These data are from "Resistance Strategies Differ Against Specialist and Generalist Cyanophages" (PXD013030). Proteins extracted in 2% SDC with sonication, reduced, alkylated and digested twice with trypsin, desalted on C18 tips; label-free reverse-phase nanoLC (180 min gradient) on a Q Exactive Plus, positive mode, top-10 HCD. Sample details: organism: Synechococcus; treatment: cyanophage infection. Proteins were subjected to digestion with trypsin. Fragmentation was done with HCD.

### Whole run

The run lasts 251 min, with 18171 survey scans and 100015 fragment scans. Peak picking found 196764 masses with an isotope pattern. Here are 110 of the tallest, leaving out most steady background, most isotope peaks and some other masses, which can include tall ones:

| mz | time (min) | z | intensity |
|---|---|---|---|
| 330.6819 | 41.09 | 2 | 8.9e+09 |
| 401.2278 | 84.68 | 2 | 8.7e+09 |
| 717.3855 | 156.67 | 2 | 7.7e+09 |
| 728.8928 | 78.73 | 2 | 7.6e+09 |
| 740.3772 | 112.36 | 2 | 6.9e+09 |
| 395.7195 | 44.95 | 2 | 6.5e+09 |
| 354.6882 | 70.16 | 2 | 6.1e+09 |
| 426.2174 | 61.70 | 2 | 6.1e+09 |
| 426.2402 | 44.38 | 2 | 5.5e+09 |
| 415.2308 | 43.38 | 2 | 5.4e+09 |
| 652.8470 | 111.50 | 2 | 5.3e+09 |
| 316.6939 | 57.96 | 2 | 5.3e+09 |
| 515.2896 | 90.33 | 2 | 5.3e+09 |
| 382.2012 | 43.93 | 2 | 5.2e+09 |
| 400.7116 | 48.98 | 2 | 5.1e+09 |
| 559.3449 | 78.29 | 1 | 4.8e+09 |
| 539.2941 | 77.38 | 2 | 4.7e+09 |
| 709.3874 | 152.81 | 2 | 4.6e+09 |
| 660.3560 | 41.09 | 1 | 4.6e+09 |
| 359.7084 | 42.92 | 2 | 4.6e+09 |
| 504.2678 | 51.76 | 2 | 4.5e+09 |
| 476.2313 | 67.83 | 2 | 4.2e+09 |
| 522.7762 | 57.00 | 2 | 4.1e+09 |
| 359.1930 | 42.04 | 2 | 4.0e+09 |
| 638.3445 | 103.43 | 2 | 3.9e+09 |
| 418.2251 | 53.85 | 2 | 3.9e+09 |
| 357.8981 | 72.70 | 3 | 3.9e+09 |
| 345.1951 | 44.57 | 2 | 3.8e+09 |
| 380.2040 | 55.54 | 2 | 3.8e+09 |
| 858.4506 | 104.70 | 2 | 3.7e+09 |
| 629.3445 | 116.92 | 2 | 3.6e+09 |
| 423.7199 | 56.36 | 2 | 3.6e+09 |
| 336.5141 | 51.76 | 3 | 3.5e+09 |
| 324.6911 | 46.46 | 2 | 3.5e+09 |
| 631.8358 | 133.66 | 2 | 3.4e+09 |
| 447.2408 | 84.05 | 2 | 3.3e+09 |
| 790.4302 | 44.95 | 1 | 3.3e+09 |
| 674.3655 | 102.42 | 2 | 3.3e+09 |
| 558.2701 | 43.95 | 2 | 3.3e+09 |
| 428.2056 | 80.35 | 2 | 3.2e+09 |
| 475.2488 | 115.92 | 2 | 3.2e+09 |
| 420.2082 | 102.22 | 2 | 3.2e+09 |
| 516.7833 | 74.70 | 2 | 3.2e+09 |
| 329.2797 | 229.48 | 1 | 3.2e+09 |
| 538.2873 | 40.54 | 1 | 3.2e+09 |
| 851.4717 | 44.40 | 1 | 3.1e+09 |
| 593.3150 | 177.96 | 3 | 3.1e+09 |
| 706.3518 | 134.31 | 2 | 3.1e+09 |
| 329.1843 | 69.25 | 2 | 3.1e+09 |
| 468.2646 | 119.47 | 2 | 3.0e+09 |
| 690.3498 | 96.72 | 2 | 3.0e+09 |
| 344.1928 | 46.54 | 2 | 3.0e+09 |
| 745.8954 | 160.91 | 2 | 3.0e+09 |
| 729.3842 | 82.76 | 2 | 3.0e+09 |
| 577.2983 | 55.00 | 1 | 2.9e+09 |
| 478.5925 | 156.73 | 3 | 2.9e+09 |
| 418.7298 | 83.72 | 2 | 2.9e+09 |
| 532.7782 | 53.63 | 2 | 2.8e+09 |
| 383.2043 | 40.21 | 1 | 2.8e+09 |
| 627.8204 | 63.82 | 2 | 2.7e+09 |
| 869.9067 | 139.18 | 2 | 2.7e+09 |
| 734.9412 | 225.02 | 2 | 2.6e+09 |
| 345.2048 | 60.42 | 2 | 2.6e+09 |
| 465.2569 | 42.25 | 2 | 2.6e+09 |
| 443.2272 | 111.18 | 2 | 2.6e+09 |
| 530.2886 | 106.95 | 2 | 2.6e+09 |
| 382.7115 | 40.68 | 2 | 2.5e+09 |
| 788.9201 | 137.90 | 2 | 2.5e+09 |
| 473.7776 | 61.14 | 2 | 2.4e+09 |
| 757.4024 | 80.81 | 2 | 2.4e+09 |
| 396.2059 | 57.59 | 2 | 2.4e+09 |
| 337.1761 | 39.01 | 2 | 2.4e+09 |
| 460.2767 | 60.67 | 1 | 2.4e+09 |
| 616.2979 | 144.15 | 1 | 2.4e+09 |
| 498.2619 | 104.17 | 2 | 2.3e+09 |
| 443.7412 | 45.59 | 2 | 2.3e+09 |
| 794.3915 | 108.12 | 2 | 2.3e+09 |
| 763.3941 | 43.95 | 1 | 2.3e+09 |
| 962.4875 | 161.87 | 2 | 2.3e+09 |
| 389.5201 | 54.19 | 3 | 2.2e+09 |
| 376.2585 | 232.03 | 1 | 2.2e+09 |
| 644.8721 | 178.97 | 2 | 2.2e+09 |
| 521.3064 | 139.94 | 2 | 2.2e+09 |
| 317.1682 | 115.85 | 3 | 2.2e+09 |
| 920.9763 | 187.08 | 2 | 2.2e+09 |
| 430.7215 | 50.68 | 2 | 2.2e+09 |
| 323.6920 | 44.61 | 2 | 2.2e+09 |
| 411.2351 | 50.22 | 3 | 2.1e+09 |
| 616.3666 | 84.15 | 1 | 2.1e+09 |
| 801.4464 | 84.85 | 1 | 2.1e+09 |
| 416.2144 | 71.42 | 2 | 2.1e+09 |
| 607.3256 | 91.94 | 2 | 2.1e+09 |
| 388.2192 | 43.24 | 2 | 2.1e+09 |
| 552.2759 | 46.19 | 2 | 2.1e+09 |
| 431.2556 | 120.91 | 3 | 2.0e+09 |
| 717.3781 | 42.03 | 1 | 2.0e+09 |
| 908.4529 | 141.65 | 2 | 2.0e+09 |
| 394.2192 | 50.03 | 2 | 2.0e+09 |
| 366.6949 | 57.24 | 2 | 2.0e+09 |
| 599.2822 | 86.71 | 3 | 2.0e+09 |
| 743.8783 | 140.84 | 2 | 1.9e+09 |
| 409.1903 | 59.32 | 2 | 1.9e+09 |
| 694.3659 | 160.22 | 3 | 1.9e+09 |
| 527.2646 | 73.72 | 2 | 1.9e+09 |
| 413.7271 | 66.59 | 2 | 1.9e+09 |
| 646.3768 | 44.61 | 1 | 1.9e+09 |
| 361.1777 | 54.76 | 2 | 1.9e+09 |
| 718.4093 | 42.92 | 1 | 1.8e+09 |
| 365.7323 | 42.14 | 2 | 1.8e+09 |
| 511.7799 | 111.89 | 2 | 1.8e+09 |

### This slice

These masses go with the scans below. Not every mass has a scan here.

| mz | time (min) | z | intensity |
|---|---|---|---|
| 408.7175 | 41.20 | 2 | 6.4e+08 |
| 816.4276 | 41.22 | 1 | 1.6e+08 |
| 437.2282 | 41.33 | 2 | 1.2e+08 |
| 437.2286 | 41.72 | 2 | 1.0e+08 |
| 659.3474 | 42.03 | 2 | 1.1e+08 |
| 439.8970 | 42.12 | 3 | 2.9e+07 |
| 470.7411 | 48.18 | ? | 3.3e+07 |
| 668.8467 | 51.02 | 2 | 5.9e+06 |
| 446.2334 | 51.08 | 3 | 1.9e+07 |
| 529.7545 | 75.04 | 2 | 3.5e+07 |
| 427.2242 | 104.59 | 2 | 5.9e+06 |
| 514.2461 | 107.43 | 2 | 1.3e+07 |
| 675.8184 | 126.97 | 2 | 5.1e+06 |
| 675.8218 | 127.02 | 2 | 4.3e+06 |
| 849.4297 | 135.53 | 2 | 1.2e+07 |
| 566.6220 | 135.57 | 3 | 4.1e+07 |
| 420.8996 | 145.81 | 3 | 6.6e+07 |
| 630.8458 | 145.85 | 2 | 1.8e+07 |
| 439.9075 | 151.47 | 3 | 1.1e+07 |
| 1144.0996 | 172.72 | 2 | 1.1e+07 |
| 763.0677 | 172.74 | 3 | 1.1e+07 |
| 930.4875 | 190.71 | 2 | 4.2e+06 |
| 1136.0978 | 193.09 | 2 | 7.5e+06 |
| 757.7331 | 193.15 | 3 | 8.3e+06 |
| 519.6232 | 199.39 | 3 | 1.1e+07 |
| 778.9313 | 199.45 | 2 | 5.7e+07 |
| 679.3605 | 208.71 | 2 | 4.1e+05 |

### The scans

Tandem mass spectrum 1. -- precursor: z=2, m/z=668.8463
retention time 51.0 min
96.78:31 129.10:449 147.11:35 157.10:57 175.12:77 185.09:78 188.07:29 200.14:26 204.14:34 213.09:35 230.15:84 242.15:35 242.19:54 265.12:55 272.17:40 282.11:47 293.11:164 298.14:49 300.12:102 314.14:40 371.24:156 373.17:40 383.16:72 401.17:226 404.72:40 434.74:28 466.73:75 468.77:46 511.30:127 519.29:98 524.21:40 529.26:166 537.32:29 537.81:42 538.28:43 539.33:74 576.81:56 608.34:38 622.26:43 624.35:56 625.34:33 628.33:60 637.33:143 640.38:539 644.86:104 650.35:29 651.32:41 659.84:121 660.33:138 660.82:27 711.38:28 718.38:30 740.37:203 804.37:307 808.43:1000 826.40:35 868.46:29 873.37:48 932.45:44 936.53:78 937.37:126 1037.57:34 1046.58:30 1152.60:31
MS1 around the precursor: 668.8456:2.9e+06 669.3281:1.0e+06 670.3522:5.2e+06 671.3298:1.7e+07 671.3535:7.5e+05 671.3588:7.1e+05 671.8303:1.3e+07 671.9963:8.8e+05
Assignment: SPDTKPAEPAAPR (0.99)
Assignments: 157.10 [a2+]; 175.12 [y1+]; 185.09 [b2+]; 213.09 [internal-PD]; 230.15 [internal-TK]; 272.17 [y2+]; 282.11 [b3-H2O+]; 298.14 [internal-PAE]; 300.12 [b3+]; 314.14 [internal-PDT]; 373.17 [a4+]; 383.16 [b4-H2O+]; 401.17 [b4+]; 404.72 [y8++]; 468.77 [y9++]; 511.30 [y5+]; 519.29 [y10++]; 529.26 [b5+]; 576.81 [y11++]; 625.34 [y12++]; 659.84 [prec-H2O++]; 660.33 [prec-NH3++]; 711.38 [y7+]; 808.43 [y8+]; 826.40 [b8+]; 936.53 [y9+]; 1037.57 [y10+]; 1152.60 [y11+]

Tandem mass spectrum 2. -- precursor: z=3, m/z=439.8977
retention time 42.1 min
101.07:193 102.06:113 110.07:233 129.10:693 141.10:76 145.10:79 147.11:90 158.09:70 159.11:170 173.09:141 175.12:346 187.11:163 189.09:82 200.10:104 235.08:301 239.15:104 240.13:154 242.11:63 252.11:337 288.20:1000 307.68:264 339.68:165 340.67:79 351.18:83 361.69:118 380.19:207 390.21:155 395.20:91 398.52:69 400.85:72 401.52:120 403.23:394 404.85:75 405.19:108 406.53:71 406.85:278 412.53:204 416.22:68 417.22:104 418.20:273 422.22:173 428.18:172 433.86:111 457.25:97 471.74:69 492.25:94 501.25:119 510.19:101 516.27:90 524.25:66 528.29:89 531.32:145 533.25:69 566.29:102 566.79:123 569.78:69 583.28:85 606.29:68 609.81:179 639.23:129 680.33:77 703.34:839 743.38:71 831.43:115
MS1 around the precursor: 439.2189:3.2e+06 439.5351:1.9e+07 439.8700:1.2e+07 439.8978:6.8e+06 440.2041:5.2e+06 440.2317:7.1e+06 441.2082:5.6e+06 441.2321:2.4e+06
Assignment: VSTAQKPTDSQR (0.99)
Assignments: 101.07 [Q immonium]; 158.09 [y1-NH3+]; 159.11 [a2+]; 175.12 [y1+]; 187.11 [b2+]; 390.21 [y3+]; 416.22 [y7++]; 471.74 [y8-NH3++]; 566.29 [y10++]; 566.79 [y10++ iso1]; 606.29 [y5+]; 609.81 [y11++]; 703.34 [y6+]; 831.43 [y7+]

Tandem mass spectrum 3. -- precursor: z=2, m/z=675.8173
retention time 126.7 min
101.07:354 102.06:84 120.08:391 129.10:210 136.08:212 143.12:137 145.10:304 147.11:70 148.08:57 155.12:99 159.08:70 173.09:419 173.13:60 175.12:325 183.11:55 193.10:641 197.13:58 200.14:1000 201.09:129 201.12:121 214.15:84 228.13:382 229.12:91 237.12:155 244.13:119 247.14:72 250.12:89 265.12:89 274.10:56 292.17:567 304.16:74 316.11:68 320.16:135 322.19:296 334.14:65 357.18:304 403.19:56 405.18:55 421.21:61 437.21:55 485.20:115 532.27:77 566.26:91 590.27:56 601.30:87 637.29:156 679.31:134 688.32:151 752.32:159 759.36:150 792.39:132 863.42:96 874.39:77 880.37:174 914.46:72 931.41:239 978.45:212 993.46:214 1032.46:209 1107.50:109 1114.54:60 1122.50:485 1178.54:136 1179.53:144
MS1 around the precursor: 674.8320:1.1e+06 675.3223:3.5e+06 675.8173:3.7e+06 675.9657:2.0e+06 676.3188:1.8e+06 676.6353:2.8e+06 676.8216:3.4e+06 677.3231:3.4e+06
Assignment: TAAEDALM[Oxidation]EVER (0.99)
Assignments: 102.06 [E immonium]; 145.10 [a2+]; 173.09 [b2+]; 175.12 [y1+]; 244.13 [b3+]; 304.16 [y2+]; 532.27 [y4+]; 679.31 [y5+]; 792.39 [y6+]; 914.46 [y8-CH4SO+]; 978.45 [y8+]; 1107.50 [y9+]; 1114.54 [y10-CH4SO+]; 1178.54 [y10+]; 1179.53 [y10+ iso1]

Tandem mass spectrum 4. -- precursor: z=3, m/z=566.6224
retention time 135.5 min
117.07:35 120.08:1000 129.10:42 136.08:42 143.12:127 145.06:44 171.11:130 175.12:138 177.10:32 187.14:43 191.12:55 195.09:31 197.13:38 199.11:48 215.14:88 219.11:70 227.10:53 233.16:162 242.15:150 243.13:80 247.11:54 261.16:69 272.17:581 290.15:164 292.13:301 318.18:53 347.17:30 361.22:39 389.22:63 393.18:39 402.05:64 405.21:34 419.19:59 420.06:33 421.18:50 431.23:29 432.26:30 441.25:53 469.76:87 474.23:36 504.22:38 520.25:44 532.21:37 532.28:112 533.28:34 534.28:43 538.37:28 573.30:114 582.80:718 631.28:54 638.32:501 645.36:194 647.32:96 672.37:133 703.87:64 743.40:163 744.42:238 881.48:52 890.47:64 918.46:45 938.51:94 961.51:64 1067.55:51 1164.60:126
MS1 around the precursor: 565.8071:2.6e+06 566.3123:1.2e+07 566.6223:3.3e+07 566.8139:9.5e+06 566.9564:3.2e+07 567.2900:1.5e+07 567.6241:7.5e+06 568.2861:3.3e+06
Assignment: SGFIEPEGHVILEDR (0.99)
Assignments: 117.07 [a2+]; 120.08 [F immonium]; 145.06 [b2+]; 175.12 [y1+]; 195.09 [internal-GH]; 199.11 [internal-EP-CO]; 215.14 [internal-IE-CO]; 227.10 [internal-EP]; 233.16 [internal-FI-CO]; 243.13 [internal-IE]; 261.16 [internal-FI]; 290.15 [y2+]; 292.13 [b3+]; 318.18 [internal-GFI]; 405.21 [b4+]; 419.19 [y3+]; 441.25 [y7++]; 469.76 [y8++]; 520.25 [internal-PEGHV]; 534.28 [y9++]; 582.80 [y10++]; 638.32 [y11-H2O++]; 645.36 [y5+]; 647.32 [y11++]; 703.87 [y12++]; 744.42 [y6+]; 881.48 [y7+]; 938.51 [y8+]; 1067.55 [y9+]; 1164.60 [y10+]
Likely also present: GIAFAVVSDPR, charge 2, m/z 566.31; its peaks: 171.11 [b2+]; 242.15 [b3+]; 272.17 [y2+]; 389.22 [b4+]; 474.23 [y4+]; 573.30 [y5+]; 672.37 [y6+]; 743.40 [y7+]; 890.47 [y8+]; 961.51 [y9+]

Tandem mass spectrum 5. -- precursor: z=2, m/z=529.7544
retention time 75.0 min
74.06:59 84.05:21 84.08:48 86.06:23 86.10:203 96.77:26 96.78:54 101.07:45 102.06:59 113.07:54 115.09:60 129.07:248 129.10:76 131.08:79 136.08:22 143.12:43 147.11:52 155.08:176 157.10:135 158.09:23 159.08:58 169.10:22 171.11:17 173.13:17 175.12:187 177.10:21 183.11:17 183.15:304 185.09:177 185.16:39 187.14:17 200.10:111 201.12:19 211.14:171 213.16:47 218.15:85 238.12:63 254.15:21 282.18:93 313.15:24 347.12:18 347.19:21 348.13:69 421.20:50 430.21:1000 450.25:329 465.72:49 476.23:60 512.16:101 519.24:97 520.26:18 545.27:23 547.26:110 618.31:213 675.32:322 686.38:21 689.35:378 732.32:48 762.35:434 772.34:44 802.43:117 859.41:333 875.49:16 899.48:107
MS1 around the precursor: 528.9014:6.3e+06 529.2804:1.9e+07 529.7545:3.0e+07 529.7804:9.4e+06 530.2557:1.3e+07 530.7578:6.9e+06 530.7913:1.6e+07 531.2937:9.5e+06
Assignment: AGAPSGAAWDR (0.99)
Assignments: 101.07 [a2+]; 129.07 [b2+]; 157.10 [internal-PS-CO]; 158.09 [y1-NH3+]; 169.10 [internal-AP]; 175.12 [y1+]; 185.09 [internal-PS]; 200.10 [b3+]; 313.15 [internal-GAPS]; 421.20 [y8-H2O++]; 430.21 [y8++]; 465.72 [y9++]; 476.23 [y3+]; 547.26 [y4+]; 675.32 [y6+]; 762.35 [y7+]; 859.41 [y8+]
Likely also present: GTPLAVGDEAK, charge 2, m/z 529.28; its peaks: 147.11 [y1+]; 159.08 [b2+]; 218.15 [y2+]; 347.19 [y3+]; 519.24 [y5+]; 618.31 [y6+]; 689.35 [y7+]; 802.43 [y8+]; 899.48 [y9+]

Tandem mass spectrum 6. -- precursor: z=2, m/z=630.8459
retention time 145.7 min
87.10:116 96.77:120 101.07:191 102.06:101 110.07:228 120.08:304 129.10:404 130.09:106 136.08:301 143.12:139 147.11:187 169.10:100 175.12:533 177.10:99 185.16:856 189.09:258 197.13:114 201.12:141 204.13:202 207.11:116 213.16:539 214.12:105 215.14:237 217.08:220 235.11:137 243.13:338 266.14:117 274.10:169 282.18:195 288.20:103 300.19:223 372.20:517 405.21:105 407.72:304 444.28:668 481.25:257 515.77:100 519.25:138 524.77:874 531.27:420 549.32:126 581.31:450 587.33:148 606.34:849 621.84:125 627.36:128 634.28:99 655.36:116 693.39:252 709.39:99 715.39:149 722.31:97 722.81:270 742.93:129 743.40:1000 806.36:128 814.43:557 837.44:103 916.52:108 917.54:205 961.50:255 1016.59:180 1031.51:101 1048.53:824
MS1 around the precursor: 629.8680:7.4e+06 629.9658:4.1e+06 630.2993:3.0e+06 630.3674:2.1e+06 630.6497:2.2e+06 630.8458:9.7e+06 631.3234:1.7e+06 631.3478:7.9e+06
Assignment: VLSFAHGFNIR (0.99)
Assignments: 110.07 [H immonium]; 120.08 [F immonium]; 175.12 [y1+]; 185.16 [a2+]; 201.12 [internal-LS]; 207.11 [internal-SF-CO]; 213.16 [b2+]; 235.11 [internal-SF]; 282.18 [b3-H2O+]; 288.20 [y2+]; 300.19 [b3+]; 372.20 [y6++]; 407.72 [y7++]; 481.25 [y8++]; 515.77 [y9-H2O++]; 524.77 [y9++]; 549.32 [y4+]; 581.31 [y10++]; 606.34 [y5+]; 621.84 [prec-H2O++]; 627.36 [a6+]; 655.36 [b6+]; 743.40 [y6+]; 814.43 [y7+]; 961.50 [y8+]; 1031.51 [y9-NH3+]; 1048.53 [y9+]

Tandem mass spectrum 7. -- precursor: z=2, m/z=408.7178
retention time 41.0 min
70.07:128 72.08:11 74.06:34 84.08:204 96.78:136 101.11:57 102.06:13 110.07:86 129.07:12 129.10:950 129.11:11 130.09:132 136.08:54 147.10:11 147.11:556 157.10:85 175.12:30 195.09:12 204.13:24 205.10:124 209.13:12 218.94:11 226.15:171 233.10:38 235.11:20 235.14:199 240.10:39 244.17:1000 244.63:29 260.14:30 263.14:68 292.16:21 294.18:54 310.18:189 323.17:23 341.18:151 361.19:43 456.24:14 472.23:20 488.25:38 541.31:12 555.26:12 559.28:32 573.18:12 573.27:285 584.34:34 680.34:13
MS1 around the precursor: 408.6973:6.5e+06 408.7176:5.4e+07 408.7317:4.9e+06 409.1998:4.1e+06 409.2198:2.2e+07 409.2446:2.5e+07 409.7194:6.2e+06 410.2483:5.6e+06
Assignment: TMKPDPK (0.85); else another sequence or form (0.15)
Assignments: 70.07 [P immonium]; 74.06 [a1+]; 84.08 [K-NH3 immonium]; 101.11 [K immonium]; 129.10 [y1-H2O+]; 130.09 [y1-NH3+]; 147.11 [y1+]; 205.10 [a2+]; 226.15 [y2-H2O+]; 233.10 [b2+]; 244.17 [y2+]; 260.14 [internal-MK]; 341.18 [y3-H2O+]; 361.19 [b3+]; 456.24 [y4+]; 472.23 [internal-MKPD]; 555.26 [b5-H2O+]; 573.27 [b5+]; 584.34 [y5+]

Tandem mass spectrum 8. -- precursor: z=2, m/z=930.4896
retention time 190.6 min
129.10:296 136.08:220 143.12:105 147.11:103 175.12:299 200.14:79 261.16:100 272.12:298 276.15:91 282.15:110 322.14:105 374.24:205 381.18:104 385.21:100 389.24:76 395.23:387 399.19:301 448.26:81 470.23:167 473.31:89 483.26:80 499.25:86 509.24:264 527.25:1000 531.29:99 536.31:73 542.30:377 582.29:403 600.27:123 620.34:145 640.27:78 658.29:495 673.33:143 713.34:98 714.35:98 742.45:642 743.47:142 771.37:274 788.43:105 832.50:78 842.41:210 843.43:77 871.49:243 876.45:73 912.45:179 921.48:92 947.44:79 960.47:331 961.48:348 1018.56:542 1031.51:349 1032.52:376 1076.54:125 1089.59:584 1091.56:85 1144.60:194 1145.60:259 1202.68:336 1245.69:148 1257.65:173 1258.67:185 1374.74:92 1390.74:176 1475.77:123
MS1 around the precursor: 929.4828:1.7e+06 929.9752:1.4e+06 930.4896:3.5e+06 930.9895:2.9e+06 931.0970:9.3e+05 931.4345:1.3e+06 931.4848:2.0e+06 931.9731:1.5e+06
Assignment: [Carbamidomethyl]-VDLTEGDQILVTAGPFK (0.35); else another sequence or form (0.65)
Assignments: 129.10 [a1+]; 147.11 [y1+]; 272.12 [b2+]; 385.21 [b3+]; 448.26 [y4+]; 620.34 [y6+]; 832.50 [y8+]; 921.48 [prec-H2O++]; 1245.69 [y12+]; 1374.74 [y13+]; 1475.77 [y14+]

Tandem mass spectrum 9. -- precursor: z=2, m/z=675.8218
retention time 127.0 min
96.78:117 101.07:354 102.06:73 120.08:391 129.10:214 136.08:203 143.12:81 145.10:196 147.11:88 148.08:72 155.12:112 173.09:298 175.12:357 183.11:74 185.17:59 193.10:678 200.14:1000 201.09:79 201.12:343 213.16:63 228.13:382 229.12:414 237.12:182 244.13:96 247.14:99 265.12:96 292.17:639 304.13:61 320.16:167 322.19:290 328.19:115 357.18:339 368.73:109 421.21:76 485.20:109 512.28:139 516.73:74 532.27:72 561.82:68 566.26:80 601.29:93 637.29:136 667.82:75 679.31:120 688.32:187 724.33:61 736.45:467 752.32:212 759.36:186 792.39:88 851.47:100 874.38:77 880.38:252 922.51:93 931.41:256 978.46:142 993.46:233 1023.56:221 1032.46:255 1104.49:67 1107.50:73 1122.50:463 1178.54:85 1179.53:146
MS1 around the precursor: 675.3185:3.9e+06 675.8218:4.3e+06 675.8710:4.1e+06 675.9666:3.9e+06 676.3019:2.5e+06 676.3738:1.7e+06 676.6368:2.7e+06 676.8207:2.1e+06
The same precursor as scan 3 and at about the same time. Recurring here: scan 3's b3+, y1+, y4+, y5+, y6+, y8+, y9+ and y10+.
Assignment: TAAEDALM[Oxidation]EVER (0.75); else another sequence or form (0.25)
Assignments: 102.06 [E immonium]; 145.10 [a2+]; 173.09 [b2+]; 175.12 [y1+]; 244.13 [b3+]; 532.27 [y4+]; 679.31 [y5+]; 792.39 [y6+]; 978.46 [y8+]; 1107.50 [y9+]; 1178.54 [y10+]

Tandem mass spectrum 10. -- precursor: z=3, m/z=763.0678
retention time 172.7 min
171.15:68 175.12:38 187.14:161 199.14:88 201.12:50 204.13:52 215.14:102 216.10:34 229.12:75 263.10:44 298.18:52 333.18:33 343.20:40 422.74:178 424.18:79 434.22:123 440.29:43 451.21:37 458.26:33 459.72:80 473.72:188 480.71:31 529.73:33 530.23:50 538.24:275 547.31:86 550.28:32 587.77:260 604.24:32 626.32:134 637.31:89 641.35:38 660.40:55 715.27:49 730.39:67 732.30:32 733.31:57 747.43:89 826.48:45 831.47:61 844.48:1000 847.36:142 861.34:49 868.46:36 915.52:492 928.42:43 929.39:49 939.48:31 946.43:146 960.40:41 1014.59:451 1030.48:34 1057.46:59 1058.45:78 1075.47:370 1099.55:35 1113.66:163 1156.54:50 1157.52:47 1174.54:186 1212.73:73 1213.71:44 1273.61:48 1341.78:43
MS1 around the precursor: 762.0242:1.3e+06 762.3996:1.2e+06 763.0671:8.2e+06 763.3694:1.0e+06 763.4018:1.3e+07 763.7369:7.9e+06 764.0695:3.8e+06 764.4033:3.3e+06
Assignment: TIQDM[Oxidation]QNVEVVVAPSLLTEGK (0.99)
Assignments: 171.15 [internal-VV-CO]; 187.14 [a2+]; 199.14 [internal-VV]; 201.12 [internal-SL]; 204.13 [y2+]; 215.14 [b2+]; 229.12 [internal-VE]; 298.18 [internal-PSL]; 333.18 [y3+]; 343.20 [b3+]; 422.74 [y8++]; 434.22 [y4+]; 458.26 [y9++]; 547.31 [y5+]; 641.35 [internal-PSLLTE]; 660.40 [y6+]; 747.43 [y7+]; 844.48 [y8+]; 847.36 [b7+]; 915.52 [y9+]; 928.42 [b8-H2O+]; 946.43 [b8+]; 1014.59 [y10+]; 1057.46 [b9-H2O+]; 1058.45 [b9-NH3+]; 1075.47 [b9+]; 1113.66 [y11+]; 1156.54 [b10-H2O+]; 1157.52 [b10-NH3+]; 1174.54 [b10+]; 1212.73 [y12+]; 1273.61 [b11+]

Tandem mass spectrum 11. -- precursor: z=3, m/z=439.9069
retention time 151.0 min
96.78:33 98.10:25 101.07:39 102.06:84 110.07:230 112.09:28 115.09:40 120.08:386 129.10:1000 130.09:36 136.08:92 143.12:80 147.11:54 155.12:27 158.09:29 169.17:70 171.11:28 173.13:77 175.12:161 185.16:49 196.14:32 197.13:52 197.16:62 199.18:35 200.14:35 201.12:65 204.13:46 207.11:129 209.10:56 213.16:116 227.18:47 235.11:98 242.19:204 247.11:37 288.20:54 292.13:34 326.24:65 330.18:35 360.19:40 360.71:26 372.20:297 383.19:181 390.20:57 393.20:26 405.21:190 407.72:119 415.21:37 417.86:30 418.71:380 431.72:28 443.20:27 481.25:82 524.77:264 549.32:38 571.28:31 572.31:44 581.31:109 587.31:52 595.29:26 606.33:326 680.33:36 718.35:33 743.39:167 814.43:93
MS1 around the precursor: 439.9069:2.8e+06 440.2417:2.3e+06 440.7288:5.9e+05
Relative to scan 6, the neutral mass is about 57.02 Da heavier. The peaks in common include scan 6's y5+, y6+, y6++, y7+, y7++, y8++, y9++ and y10++.
Assignment: [Carbamidomethyl]-VLSFAHGFNIR (0.90)
Assignments: 110.07 [H immonium]; 112.09 [R-NH3 immonium]; 120.08 [F immonium]; 129.10 [a1+]; 158.09 [y1-NH3+]; 173.13 [internal-LS-CO]; 175.12 [y1+]; 201.12 [internal-LS]; 207.11 [internal-SF-CO]; 209.10 [internal-AH]; 235.11 [internal-SF]; 242.19 [a2+]; 288.20 [y2+]; 372.20 [y6++]; 407.72 [y7++]; 443.20 [internal-SFAH]; 481.25 [y8++]; 524.77 [y9++]; 549.32 [y4+]; 581.31 [y10++]; 606.33 [y5+]; 743.39 [y6+]; 814.43 [y7+]

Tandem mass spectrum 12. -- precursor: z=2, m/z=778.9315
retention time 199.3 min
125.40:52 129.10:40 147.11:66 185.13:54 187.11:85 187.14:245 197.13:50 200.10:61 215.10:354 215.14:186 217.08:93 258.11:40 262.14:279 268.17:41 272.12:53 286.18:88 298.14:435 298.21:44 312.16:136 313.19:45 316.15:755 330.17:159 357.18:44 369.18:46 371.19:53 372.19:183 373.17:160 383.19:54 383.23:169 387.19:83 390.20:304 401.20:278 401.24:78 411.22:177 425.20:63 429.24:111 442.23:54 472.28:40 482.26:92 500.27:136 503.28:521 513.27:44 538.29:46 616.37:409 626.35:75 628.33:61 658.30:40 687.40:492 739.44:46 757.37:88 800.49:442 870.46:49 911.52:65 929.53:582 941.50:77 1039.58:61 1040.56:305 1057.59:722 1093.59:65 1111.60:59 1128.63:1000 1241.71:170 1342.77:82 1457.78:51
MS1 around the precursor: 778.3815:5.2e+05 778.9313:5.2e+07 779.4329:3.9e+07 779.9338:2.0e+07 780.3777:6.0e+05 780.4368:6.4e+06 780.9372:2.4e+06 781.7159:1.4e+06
Assignment: VDTLAQELALLQDK (0.99)
Assignments: 129.10 [y1-H2O+]; 147.11 [y1+]; 185.13 [internal-LA]; 187.11 [a2+]; 187.14 [internal-TL-CO]; 197.13 [internal-TL-H2O]; 200.10 [internal-AQ]; 215.10 [b2+]; 215.14 [internal-TL]; 217.08 [internal-DT]; 258.11 [internal-QE]; 262.14 [y2+]; 268.17 [internal-TLA-H2O]; 286.18 [internal-TLA]; 298.14 [b3-H2O+]; 298.21 [internal-LAL]; 312.16 [internal-DTL-H2O]; 313.19 [internal-LAQ]; 316.15 [b3+]; 330.17 [internal-DTL]; 357.18 [internal-LQD]; 371.19 [internal-QEL]; 372.19 [y3-H2O+]; 373.17 [y3-NH3+]; 390.20 [y3+]; 401.24 [a4+]; 411.22 [b4-H2O+]; 429.24 [b4+]; 442.23 [internal-LAQE]; 472.28 [a5+]; 482.26 [b5-H2O+]; 500.27 [b5+]; 503.28 [y4+]; 616.37 [y5+]; 628.33 [b6+]; 687.40 [y6+]; 757.37 [b7+]; 800.49 [y7+]; 870.46 [b8+]; 911.52 [y8-H2O+]; 929.53 [y8+]; 941.50 [b9+]; 1039.58 [y9-H2O+]; 1040.56 [y9-NH3+]; 1057.59 [y9+]; 1111.60 [y10-NH3+]; 1128.63 [y10+]; 1241.71 [y11+]; 1457.78 [y13+]

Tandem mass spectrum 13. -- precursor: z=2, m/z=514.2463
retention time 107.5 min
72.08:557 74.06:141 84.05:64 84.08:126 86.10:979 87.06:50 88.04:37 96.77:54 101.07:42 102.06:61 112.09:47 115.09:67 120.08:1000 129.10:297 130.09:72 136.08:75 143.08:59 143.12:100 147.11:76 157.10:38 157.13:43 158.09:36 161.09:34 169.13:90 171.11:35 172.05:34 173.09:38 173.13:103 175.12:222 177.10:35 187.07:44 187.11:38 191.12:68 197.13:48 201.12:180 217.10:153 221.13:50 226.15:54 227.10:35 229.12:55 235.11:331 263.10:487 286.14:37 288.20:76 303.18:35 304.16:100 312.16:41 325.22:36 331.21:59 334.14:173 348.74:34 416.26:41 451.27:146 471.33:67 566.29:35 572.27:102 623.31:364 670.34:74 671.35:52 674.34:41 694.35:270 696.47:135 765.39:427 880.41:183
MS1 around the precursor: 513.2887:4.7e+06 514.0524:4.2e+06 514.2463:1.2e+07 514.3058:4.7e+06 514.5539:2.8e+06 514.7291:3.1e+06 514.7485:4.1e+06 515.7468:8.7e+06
Assignment: FDAAGDYIR (0.99)
Assignments: 86.10 [L/I immonium]; 88.04 [D immonium]; 112.09 [R-NH3 immonium]; 115.09 [internal-AA-CO]; 120.08 [F immonium]; 136.08 [Y immonium]; 143.08 [internal-AA]; 158.09 [y1-NH3+]; 175.12 [y1+]; 187.07 [internal-DA]; 235.11 [a2+]; 263.10 [b2+]; 288.20 [y2+]; 334.14 [b3+]; 451.27 [y3+]; 566.29 [y4+]; 623.31 [y5+]; 694.35 [y6+]; 765.39 [y7+]; 880.41 [y8+]

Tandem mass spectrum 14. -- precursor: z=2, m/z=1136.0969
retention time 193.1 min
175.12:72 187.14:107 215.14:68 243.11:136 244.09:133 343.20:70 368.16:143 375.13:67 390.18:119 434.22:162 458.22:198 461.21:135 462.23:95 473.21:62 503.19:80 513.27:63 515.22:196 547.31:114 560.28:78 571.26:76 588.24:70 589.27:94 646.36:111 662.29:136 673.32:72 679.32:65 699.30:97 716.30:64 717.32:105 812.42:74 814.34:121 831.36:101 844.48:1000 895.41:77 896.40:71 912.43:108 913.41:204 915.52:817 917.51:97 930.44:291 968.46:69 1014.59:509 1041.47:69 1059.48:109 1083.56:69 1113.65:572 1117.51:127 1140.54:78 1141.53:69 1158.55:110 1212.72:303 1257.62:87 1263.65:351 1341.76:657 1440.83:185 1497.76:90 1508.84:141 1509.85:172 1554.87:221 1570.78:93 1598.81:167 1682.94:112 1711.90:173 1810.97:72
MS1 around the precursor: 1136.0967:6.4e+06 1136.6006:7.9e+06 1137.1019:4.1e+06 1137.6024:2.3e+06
Against scan 10, this peptide measures about 16.00 Da lighter. Shared peaks include that scan's b3+, y4+, y5+, y8+, y9+, y10+, y11+ and y12+. Shifted by that mass: that scan's b8+ to 930.44, b9+ to 1059.48, b10+ to 1158.55, b11+ to 1257.62.
Assignment: TIQDMQNVEVVVAPSLLTEGK (0.99)
Assignments: 187.14 [a2+]; 215.14 [b2+]; 243.11 [internal-QN]; 244.09 [internal-QD]; 343.20 [b3+]; 375.13 [internal-QDM]; 434.22 [y4+]; 458.22 [b4+]; 503.19 [internal-QDMQ]; 547.31 [y5+]; 571.26 [b5-H2O+]; 589.27 [b5+]; 814.34 [b7-NH3+]; 844.48 [y8+]; 912.43 [b8-H2O+]; 913.41 [b8-NH3+]; 915.52 [y9+]; 930.44 [b8+]; 1014.59 [y10+]; 1041.47 [b9-H2O+]; 1059.48 [b9+]; 1113.65 [y11+]; 1140.54 [b10-H2O+]; 1141.53 [b10-NH3+]; 1158.55 [b10+]; 1212.72 [y12+]; 1257.62 [b11+]; 1341.76 [y13+]; 1440.83 [y14+]; 1554.87 [y15+]; 1682.94 [y16+]

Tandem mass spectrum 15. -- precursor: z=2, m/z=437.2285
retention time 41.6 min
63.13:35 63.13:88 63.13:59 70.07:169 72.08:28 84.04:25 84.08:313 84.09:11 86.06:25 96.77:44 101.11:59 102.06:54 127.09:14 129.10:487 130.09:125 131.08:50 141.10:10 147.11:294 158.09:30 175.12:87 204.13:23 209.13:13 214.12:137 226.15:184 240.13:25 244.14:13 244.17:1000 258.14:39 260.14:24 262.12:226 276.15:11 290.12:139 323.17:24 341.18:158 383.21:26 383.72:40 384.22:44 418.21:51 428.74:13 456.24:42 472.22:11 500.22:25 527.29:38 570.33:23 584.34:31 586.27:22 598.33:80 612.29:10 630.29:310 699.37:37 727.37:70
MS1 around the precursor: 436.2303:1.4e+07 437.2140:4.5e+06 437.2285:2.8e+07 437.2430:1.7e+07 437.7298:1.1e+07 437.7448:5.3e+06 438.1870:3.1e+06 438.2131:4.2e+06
Assignment: TM[Carbamidomethyl]KPDPK (0.20); else [Carbamidomethyl]-TMKPDPK (0.10); else another sequence or form (0.70)
Same sequence; the site is what is uncertain.
Assignments (first sequence): 70.07 [P immonium]; 84.08 [K-NH3 immonium]; 101.11 [K immonium]; 129.10 [y1-H2O+]; 130.09 [y1-NH3+]; 147.11 [y1+]; 226.15 [y2-H2O+]; 244.17 [y2+]; 262.12 [a2+]; 290.12 [b2+]; 341.18 [y3-H2O+]; 418.21 [b3+]; 456.24 [y4+]; 584.34 [y5+]; 630.29 [b5+]

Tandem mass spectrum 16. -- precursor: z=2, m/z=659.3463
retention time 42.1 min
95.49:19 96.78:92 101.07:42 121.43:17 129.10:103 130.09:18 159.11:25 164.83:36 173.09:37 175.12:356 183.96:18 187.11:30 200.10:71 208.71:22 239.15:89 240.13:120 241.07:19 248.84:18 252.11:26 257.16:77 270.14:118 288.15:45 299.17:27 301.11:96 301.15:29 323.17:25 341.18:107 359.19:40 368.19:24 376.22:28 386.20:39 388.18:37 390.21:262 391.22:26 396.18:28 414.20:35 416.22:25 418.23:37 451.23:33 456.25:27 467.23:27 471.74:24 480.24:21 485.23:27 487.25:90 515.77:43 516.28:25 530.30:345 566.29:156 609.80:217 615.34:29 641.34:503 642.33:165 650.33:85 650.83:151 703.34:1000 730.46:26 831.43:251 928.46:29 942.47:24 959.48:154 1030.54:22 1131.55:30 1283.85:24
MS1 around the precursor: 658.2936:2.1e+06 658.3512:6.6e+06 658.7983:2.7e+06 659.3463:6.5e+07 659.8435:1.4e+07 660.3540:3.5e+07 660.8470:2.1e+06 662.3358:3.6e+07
Same neutral mass as scan 2, at another charge and at about the same time. Shared peaks include scan 2's b2+, y1+, y3+, y6+, y7+, y7++, y10++ and y11++.
Assignment: VSTAQKPTDSQR (0.90)
Assignments: 101.07 [Q immonium]; 159.11 [a2+]; 173.09 [internal-TA]; 175.12 [y1+]; 187.11 [b2+]; 200.10 [internal-AQ]; 257.16 [internal-QK]; 270.14 [b3-H2O+]; 288.15 [b3+]; 299.17 [b6-H2O++]; 301.15 [internal-TAQ]; 341.18 [b4-H2O+]; 359.19 [b4+]; 388.18 [internal-STAQ]; 390.21 [y3+]; 416.22 [y7++]; 471.74 [y8-NH3++]; 480.24 [y8++]; 487.25 [b5+]; 515.77 [y9++]; 566.29 [y10++]; 609.80 [y11++]; 615.34 [b6+]; 650.33 [prec-H2O++]; 650.83 [prec-NH3++]; 703.34 [y6+]; 831.43 [y7+]; 928.46 [b9+]; 942.47 [y8-NH3+]; 959.48 [y8+]; 1030.54 [y9+]

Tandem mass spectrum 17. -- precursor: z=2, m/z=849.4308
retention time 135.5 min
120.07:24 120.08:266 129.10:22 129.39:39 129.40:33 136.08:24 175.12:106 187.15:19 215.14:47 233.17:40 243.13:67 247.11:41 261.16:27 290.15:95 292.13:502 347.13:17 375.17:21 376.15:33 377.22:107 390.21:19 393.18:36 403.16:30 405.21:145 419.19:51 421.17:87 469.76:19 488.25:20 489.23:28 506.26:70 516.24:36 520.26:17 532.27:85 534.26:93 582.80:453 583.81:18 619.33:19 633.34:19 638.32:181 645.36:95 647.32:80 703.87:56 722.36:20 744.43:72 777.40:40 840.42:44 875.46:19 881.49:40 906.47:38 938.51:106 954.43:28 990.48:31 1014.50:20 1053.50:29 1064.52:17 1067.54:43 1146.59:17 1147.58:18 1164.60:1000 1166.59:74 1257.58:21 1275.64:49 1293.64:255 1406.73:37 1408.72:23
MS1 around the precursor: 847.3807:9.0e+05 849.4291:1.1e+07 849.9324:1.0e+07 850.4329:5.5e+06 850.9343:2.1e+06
The same neutral mass as scan 4, in a different charge state and at about the same time. Recurring here: that scan's y7+, y8+, y8++, y9+, y10+, y10++, y11++ and y12++.
Assignment: SGFIEPEGHVILEDR (0.99)
Assignments: 120.08 [F immonium]; 175.12 [y1+]; 215.14 [internal-IE-CO]; 233.17 [internal-FI-CO]; 243.13 [internal-IE]; 261.16 [internal-FI]; 290.15 [y2+]; 292.13 [b3+]; 377.22 [a4+]; 390.21 [internal-FIE]; 405.21 [b4+]; 419.19 [y3+]; 469.76 [y8++]; 506.26 [a5+]; 516.24 [b5-H2O+]; 532.27 [y4+]; 534.26 [b5+]; 582.80 [y10++]; 633.34 [internal-PEGHVI]; 638.32 [y11-H2O++]; 645.36 [y5+]; 647.32 [y11++]; 703.87 [y12++]; 744.43 [y6+]; 777.40 [y13++]; 840.42 [prec-H2O++]; 881.49 [y7+]; 938.51 [y8+]; 954.43 [b9+]; 1053.50 [b10+]; 1067.54 [y9+]; 1146.59 [y10-H2O+]; 1147.58 [y10-NH3+]; 1164.60 [y10+]; 1166.59 [b11+]; 1275.64 [y11-H2O+]; 1293.64 [y11+]; 1406.73 [y12+]; 1408.72 [b13+]

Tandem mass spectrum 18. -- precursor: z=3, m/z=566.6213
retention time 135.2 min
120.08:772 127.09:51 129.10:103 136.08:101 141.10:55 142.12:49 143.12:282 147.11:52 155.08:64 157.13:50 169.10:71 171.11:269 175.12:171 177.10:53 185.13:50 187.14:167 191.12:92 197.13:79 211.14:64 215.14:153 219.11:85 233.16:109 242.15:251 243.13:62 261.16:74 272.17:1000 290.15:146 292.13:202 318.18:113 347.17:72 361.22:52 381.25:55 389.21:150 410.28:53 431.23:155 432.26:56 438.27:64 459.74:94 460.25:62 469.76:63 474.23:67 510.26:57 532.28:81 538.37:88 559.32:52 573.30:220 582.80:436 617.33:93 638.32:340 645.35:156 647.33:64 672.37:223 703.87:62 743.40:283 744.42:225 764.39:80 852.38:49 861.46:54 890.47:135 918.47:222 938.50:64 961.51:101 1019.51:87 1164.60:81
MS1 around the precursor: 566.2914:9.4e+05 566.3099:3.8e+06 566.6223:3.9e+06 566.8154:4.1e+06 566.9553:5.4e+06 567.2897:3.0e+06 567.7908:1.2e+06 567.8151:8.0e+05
Same precursor as scan 4 and at about the same time. The peaks in common include scan 4's y5+, y6+, y8+, y8++, y10+, y10++, y11++ and y12++.
Assignment: SGFIEPEGHVILEDR (0.99)
Assignments: 120.08 [F immonium]; 175.12 [y1+]; 290.15 [y2+]; 292.13 [b3+]; 469.76 [y8++]; 532.28 [y4+]; 582.80 [y10++]; 638.32 [y11-H2O++]; 645.35 [y5+]; 647.33 [y11++]; 703.87 [y12++]; 744.42 [y6+]; 938.50 [y8+]; 1164.60 [y10+]
Likely also present: GIAFAVVSDPR, charge 2, m/z 566.31; its peaks: 171.11 [b2+]; 242.15 [b3+]; 272.17 [y2+]; 389.21 [b4+]; 474.23 [y4+]; 559.32 [b6+]; 573.30 [y5+]; 672.37 [y6+]; 743.40 [y7+]; 890.47 [y8+]; 961.51 [y9+]

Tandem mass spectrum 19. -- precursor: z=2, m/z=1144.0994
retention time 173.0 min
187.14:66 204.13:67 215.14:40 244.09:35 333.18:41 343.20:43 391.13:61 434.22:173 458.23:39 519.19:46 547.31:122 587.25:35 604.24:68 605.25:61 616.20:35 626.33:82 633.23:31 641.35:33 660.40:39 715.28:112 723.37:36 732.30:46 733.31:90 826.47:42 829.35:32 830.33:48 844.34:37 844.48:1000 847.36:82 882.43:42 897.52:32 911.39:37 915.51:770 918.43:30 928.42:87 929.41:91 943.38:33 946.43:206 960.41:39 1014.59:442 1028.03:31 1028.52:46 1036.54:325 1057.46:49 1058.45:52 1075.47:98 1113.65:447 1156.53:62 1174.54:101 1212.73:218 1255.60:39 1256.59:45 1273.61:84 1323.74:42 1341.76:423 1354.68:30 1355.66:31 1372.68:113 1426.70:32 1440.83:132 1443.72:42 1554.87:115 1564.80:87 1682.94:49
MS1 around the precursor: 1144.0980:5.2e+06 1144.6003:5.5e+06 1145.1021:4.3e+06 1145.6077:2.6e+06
The same neutral mass as scan 10, at another charge and at about the same time. Recurring here: that scan's y4+, y5+, y6+, y8+, y9+, y10+, y11+ and y12+.
Assignment: TIQDM[Oxidation]QNVEVVVAPSLLTEGK (0.99)
Assignments: 187.14 [a2+]; 204.13 [y2+]; 215.14 [b2+]; 244.09 [internal-QD]; 333.18 [y3+]; 343.20 [b3+]; 391.13 [internal-QDM[Oxidation]]; 434.22 [y4+]; 458.23 [b4+]; 519.19 [internal-QDM[Oxidation]Q]; 547.31 [y5+]; 587.25 [b5-H2O+]; 641.35 [internal-PSLLTE]; 660.40 [y6+]; 826.47 [y8-H2O+]; 829.35 [b7-H2O+]; 830.33 [b7-NH3+]; 844.48 [y8+]; 847.36 [b7+]; 882.43 [b8-CH4SO+]; 915.51 [y9+]; 918.43 [a8+]; 928.42 [b8-H2O+]; 929.41 [b8-NH3+]; 946.43 [b8+]; 1014.59 [y10+]; 1028.03 [y19-H2O++]; 1028.52 [y19-NH3++]; 1057.46 [b9-H2O+]; 1058.45 [b9-NH3+]; 1075.47 [b9+]; 1113.65 [y11+]; 1156.53 [b10-H2O+]; 1174.54 [b10+]; 1212.73 [y12+]; 1255.60 [b11-H2O+]; 1256.59 [b11-NH3+]; 1273.61 [b11+]; 1323.74 [y13-H2O+]; 1341.76 [y13+]; 1354.68 [b12-H2O+]; 1355.66 [b12-NH3+]; 1372.68 [b12+]; 1426.70 [b13-NH3+]; 1440.83 [y14+]; 1443.72 [b13+]; 1554.87 [y15+]; 1682.94 [y16+]

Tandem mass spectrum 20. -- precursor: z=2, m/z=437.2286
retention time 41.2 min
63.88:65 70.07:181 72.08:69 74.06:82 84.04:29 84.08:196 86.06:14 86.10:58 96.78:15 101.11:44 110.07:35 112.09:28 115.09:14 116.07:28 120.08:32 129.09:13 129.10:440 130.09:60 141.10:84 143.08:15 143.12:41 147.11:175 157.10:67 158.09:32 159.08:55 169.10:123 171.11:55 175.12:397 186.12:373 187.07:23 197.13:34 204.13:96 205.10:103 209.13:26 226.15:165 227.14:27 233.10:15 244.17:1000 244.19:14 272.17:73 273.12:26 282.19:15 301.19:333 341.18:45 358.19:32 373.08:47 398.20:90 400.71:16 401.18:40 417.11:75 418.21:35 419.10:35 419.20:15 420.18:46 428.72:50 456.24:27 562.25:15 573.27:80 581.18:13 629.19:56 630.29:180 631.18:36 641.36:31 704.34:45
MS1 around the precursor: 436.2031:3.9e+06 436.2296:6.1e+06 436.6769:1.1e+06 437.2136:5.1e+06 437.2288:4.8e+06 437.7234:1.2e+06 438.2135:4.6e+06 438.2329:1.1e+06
Assignment: unknown

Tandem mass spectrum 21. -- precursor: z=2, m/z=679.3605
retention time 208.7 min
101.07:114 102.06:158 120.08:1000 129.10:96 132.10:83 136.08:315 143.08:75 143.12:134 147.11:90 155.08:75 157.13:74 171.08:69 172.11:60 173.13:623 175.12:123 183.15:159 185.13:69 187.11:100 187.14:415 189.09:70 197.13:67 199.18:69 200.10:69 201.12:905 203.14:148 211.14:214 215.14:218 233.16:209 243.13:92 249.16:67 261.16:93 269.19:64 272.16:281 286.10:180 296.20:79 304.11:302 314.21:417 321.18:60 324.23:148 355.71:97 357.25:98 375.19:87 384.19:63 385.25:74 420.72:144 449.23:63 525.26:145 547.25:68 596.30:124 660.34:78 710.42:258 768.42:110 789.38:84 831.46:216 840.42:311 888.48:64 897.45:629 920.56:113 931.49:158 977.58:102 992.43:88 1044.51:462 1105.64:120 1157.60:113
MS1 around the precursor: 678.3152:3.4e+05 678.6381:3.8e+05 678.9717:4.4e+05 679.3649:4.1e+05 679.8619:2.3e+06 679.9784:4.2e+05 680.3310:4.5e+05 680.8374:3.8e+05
Assignment: SLLFGPFAGFSSK (0.99)
Assignments: 120.08 [F immonium]; 129.10 [y1-H2O+]; 147.11 [y1+]; 155.08 [internal-GP]; 173.13 [a2+]; 201.12 [b2+]; 233.16 [internal-LF-CO]; 261.16 [internal-LF]; 296.20 [b3-H2O+]; 314.21 [b3+]; 321.18 [y3+]; 420.72 [y8++]; 449.23 [y9++]; 525.26 [y5+]; 596.30 [y6+]; 840.42 [y8+]; 897.45 [y9+]; 1044.51 [y10+]; 1157.60 [y11+]

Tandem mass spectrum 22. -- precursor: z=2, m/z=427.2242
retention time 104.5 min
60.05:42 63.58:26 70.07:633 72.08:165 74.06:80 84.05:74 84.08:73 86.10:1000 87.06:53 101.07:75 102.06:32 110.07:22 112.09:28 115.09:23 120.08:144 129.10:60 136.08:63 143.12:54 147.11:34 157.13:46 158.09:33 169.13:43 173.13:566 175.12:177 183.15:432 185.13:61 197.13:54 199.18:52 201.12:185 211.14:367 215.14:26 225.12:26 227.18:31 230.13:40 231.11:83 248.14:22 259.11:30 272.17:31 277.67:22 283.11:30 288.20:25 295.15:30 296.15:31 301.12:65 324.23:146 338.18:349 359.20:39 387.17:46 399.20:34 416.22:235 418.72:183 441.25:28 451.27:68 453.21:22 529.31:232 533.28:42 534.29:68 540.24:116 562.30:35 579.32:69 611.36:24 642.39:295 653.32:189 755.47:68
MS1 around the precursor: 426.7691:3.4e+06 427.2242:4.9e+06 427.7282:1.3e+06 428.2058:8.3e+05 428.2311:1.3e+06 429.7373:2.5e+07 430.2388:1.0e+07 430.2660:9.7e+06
Assignment: SLLSDYR (0.95)
Assignments: 60.05 [a1+]; 86.10 [L/I immonium]; 112.09 [R-NH3 immonium]; 136.08 [Y immonium]; 158.09 [y1-NH3+]; 173.13 [a2+]; 175.12 [y1+]; 201.12 [b2+]; 338.18 [y2+]; 453.21 [y3+]; 540.24 [y4+]; 653.32 [y5+]

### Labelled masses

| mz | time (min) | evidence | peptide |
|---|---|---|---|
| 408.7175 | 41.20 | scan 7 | TMKPDPK |
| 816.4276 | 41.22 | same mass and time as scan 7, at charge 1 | TMKPDPK |
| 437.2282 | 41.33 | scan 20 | unknown |
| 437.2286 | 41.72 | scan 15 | TM[Carbamidomethyl]KPDPK (only a guess) |
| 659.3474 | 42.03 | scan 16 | VSTAQKPTDSQR |
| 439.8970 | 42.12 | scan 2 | VSTAQKPTDSQR |
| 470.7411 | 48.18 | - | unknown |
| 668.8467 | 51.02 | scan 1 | SPDTKPAEPAAPR |
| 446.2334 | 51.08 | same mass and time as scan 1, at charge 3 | SPDTKPAEPAAPR |
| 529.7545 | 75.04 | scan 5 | AGAPSGAAWDR |
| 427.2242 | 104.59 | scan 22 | SLLSDYR |
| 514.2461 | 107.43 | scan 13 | FDAAGDYIR |
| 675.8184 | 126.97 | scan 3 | TAAEDALM[Oxidation]EVER |
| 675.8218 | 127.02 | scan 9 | TAAEDALM[Oxidation]EVER (uncertain) |
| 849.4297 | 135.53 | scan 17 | SGFIEPEGHVILEDR |
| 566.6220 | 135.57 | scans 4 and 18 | SGFIEPEGHVILEDR |
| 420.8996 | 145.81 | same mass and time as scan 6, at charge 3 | VLSFAHGFNIR |
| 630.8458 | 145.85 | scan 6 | VLSFAHGFNIR |
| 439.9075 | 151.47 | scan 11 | [Carbamidomethyl]-VLSFAHGFNIR |
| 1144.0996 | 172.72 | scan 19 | TIQDM[Oxidation]QNVEVVVAPSLLTEGK |
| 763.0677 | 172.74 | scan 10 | TIQDM[Oxidation]QNVEVVVAPSLLTEGK |
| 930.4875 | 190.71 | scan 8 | [Carbamidomethyl]-VDLTEGDQILVTAGPFK (only a guess) |
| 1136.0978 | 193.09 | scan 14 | TIQDMQNVEVVVAPSLLTEGK |
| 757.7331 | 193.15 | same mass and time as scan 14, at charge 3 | TIQDMQNVEVVVAPSLLTEGK |
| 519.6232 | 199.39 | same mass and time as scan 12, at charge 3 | VDTLAQELALLQDK |
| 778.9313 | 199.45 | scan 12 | VDTLAQELALLQDK |
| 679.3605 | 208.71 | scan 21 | SLLFGPFAGFSSK |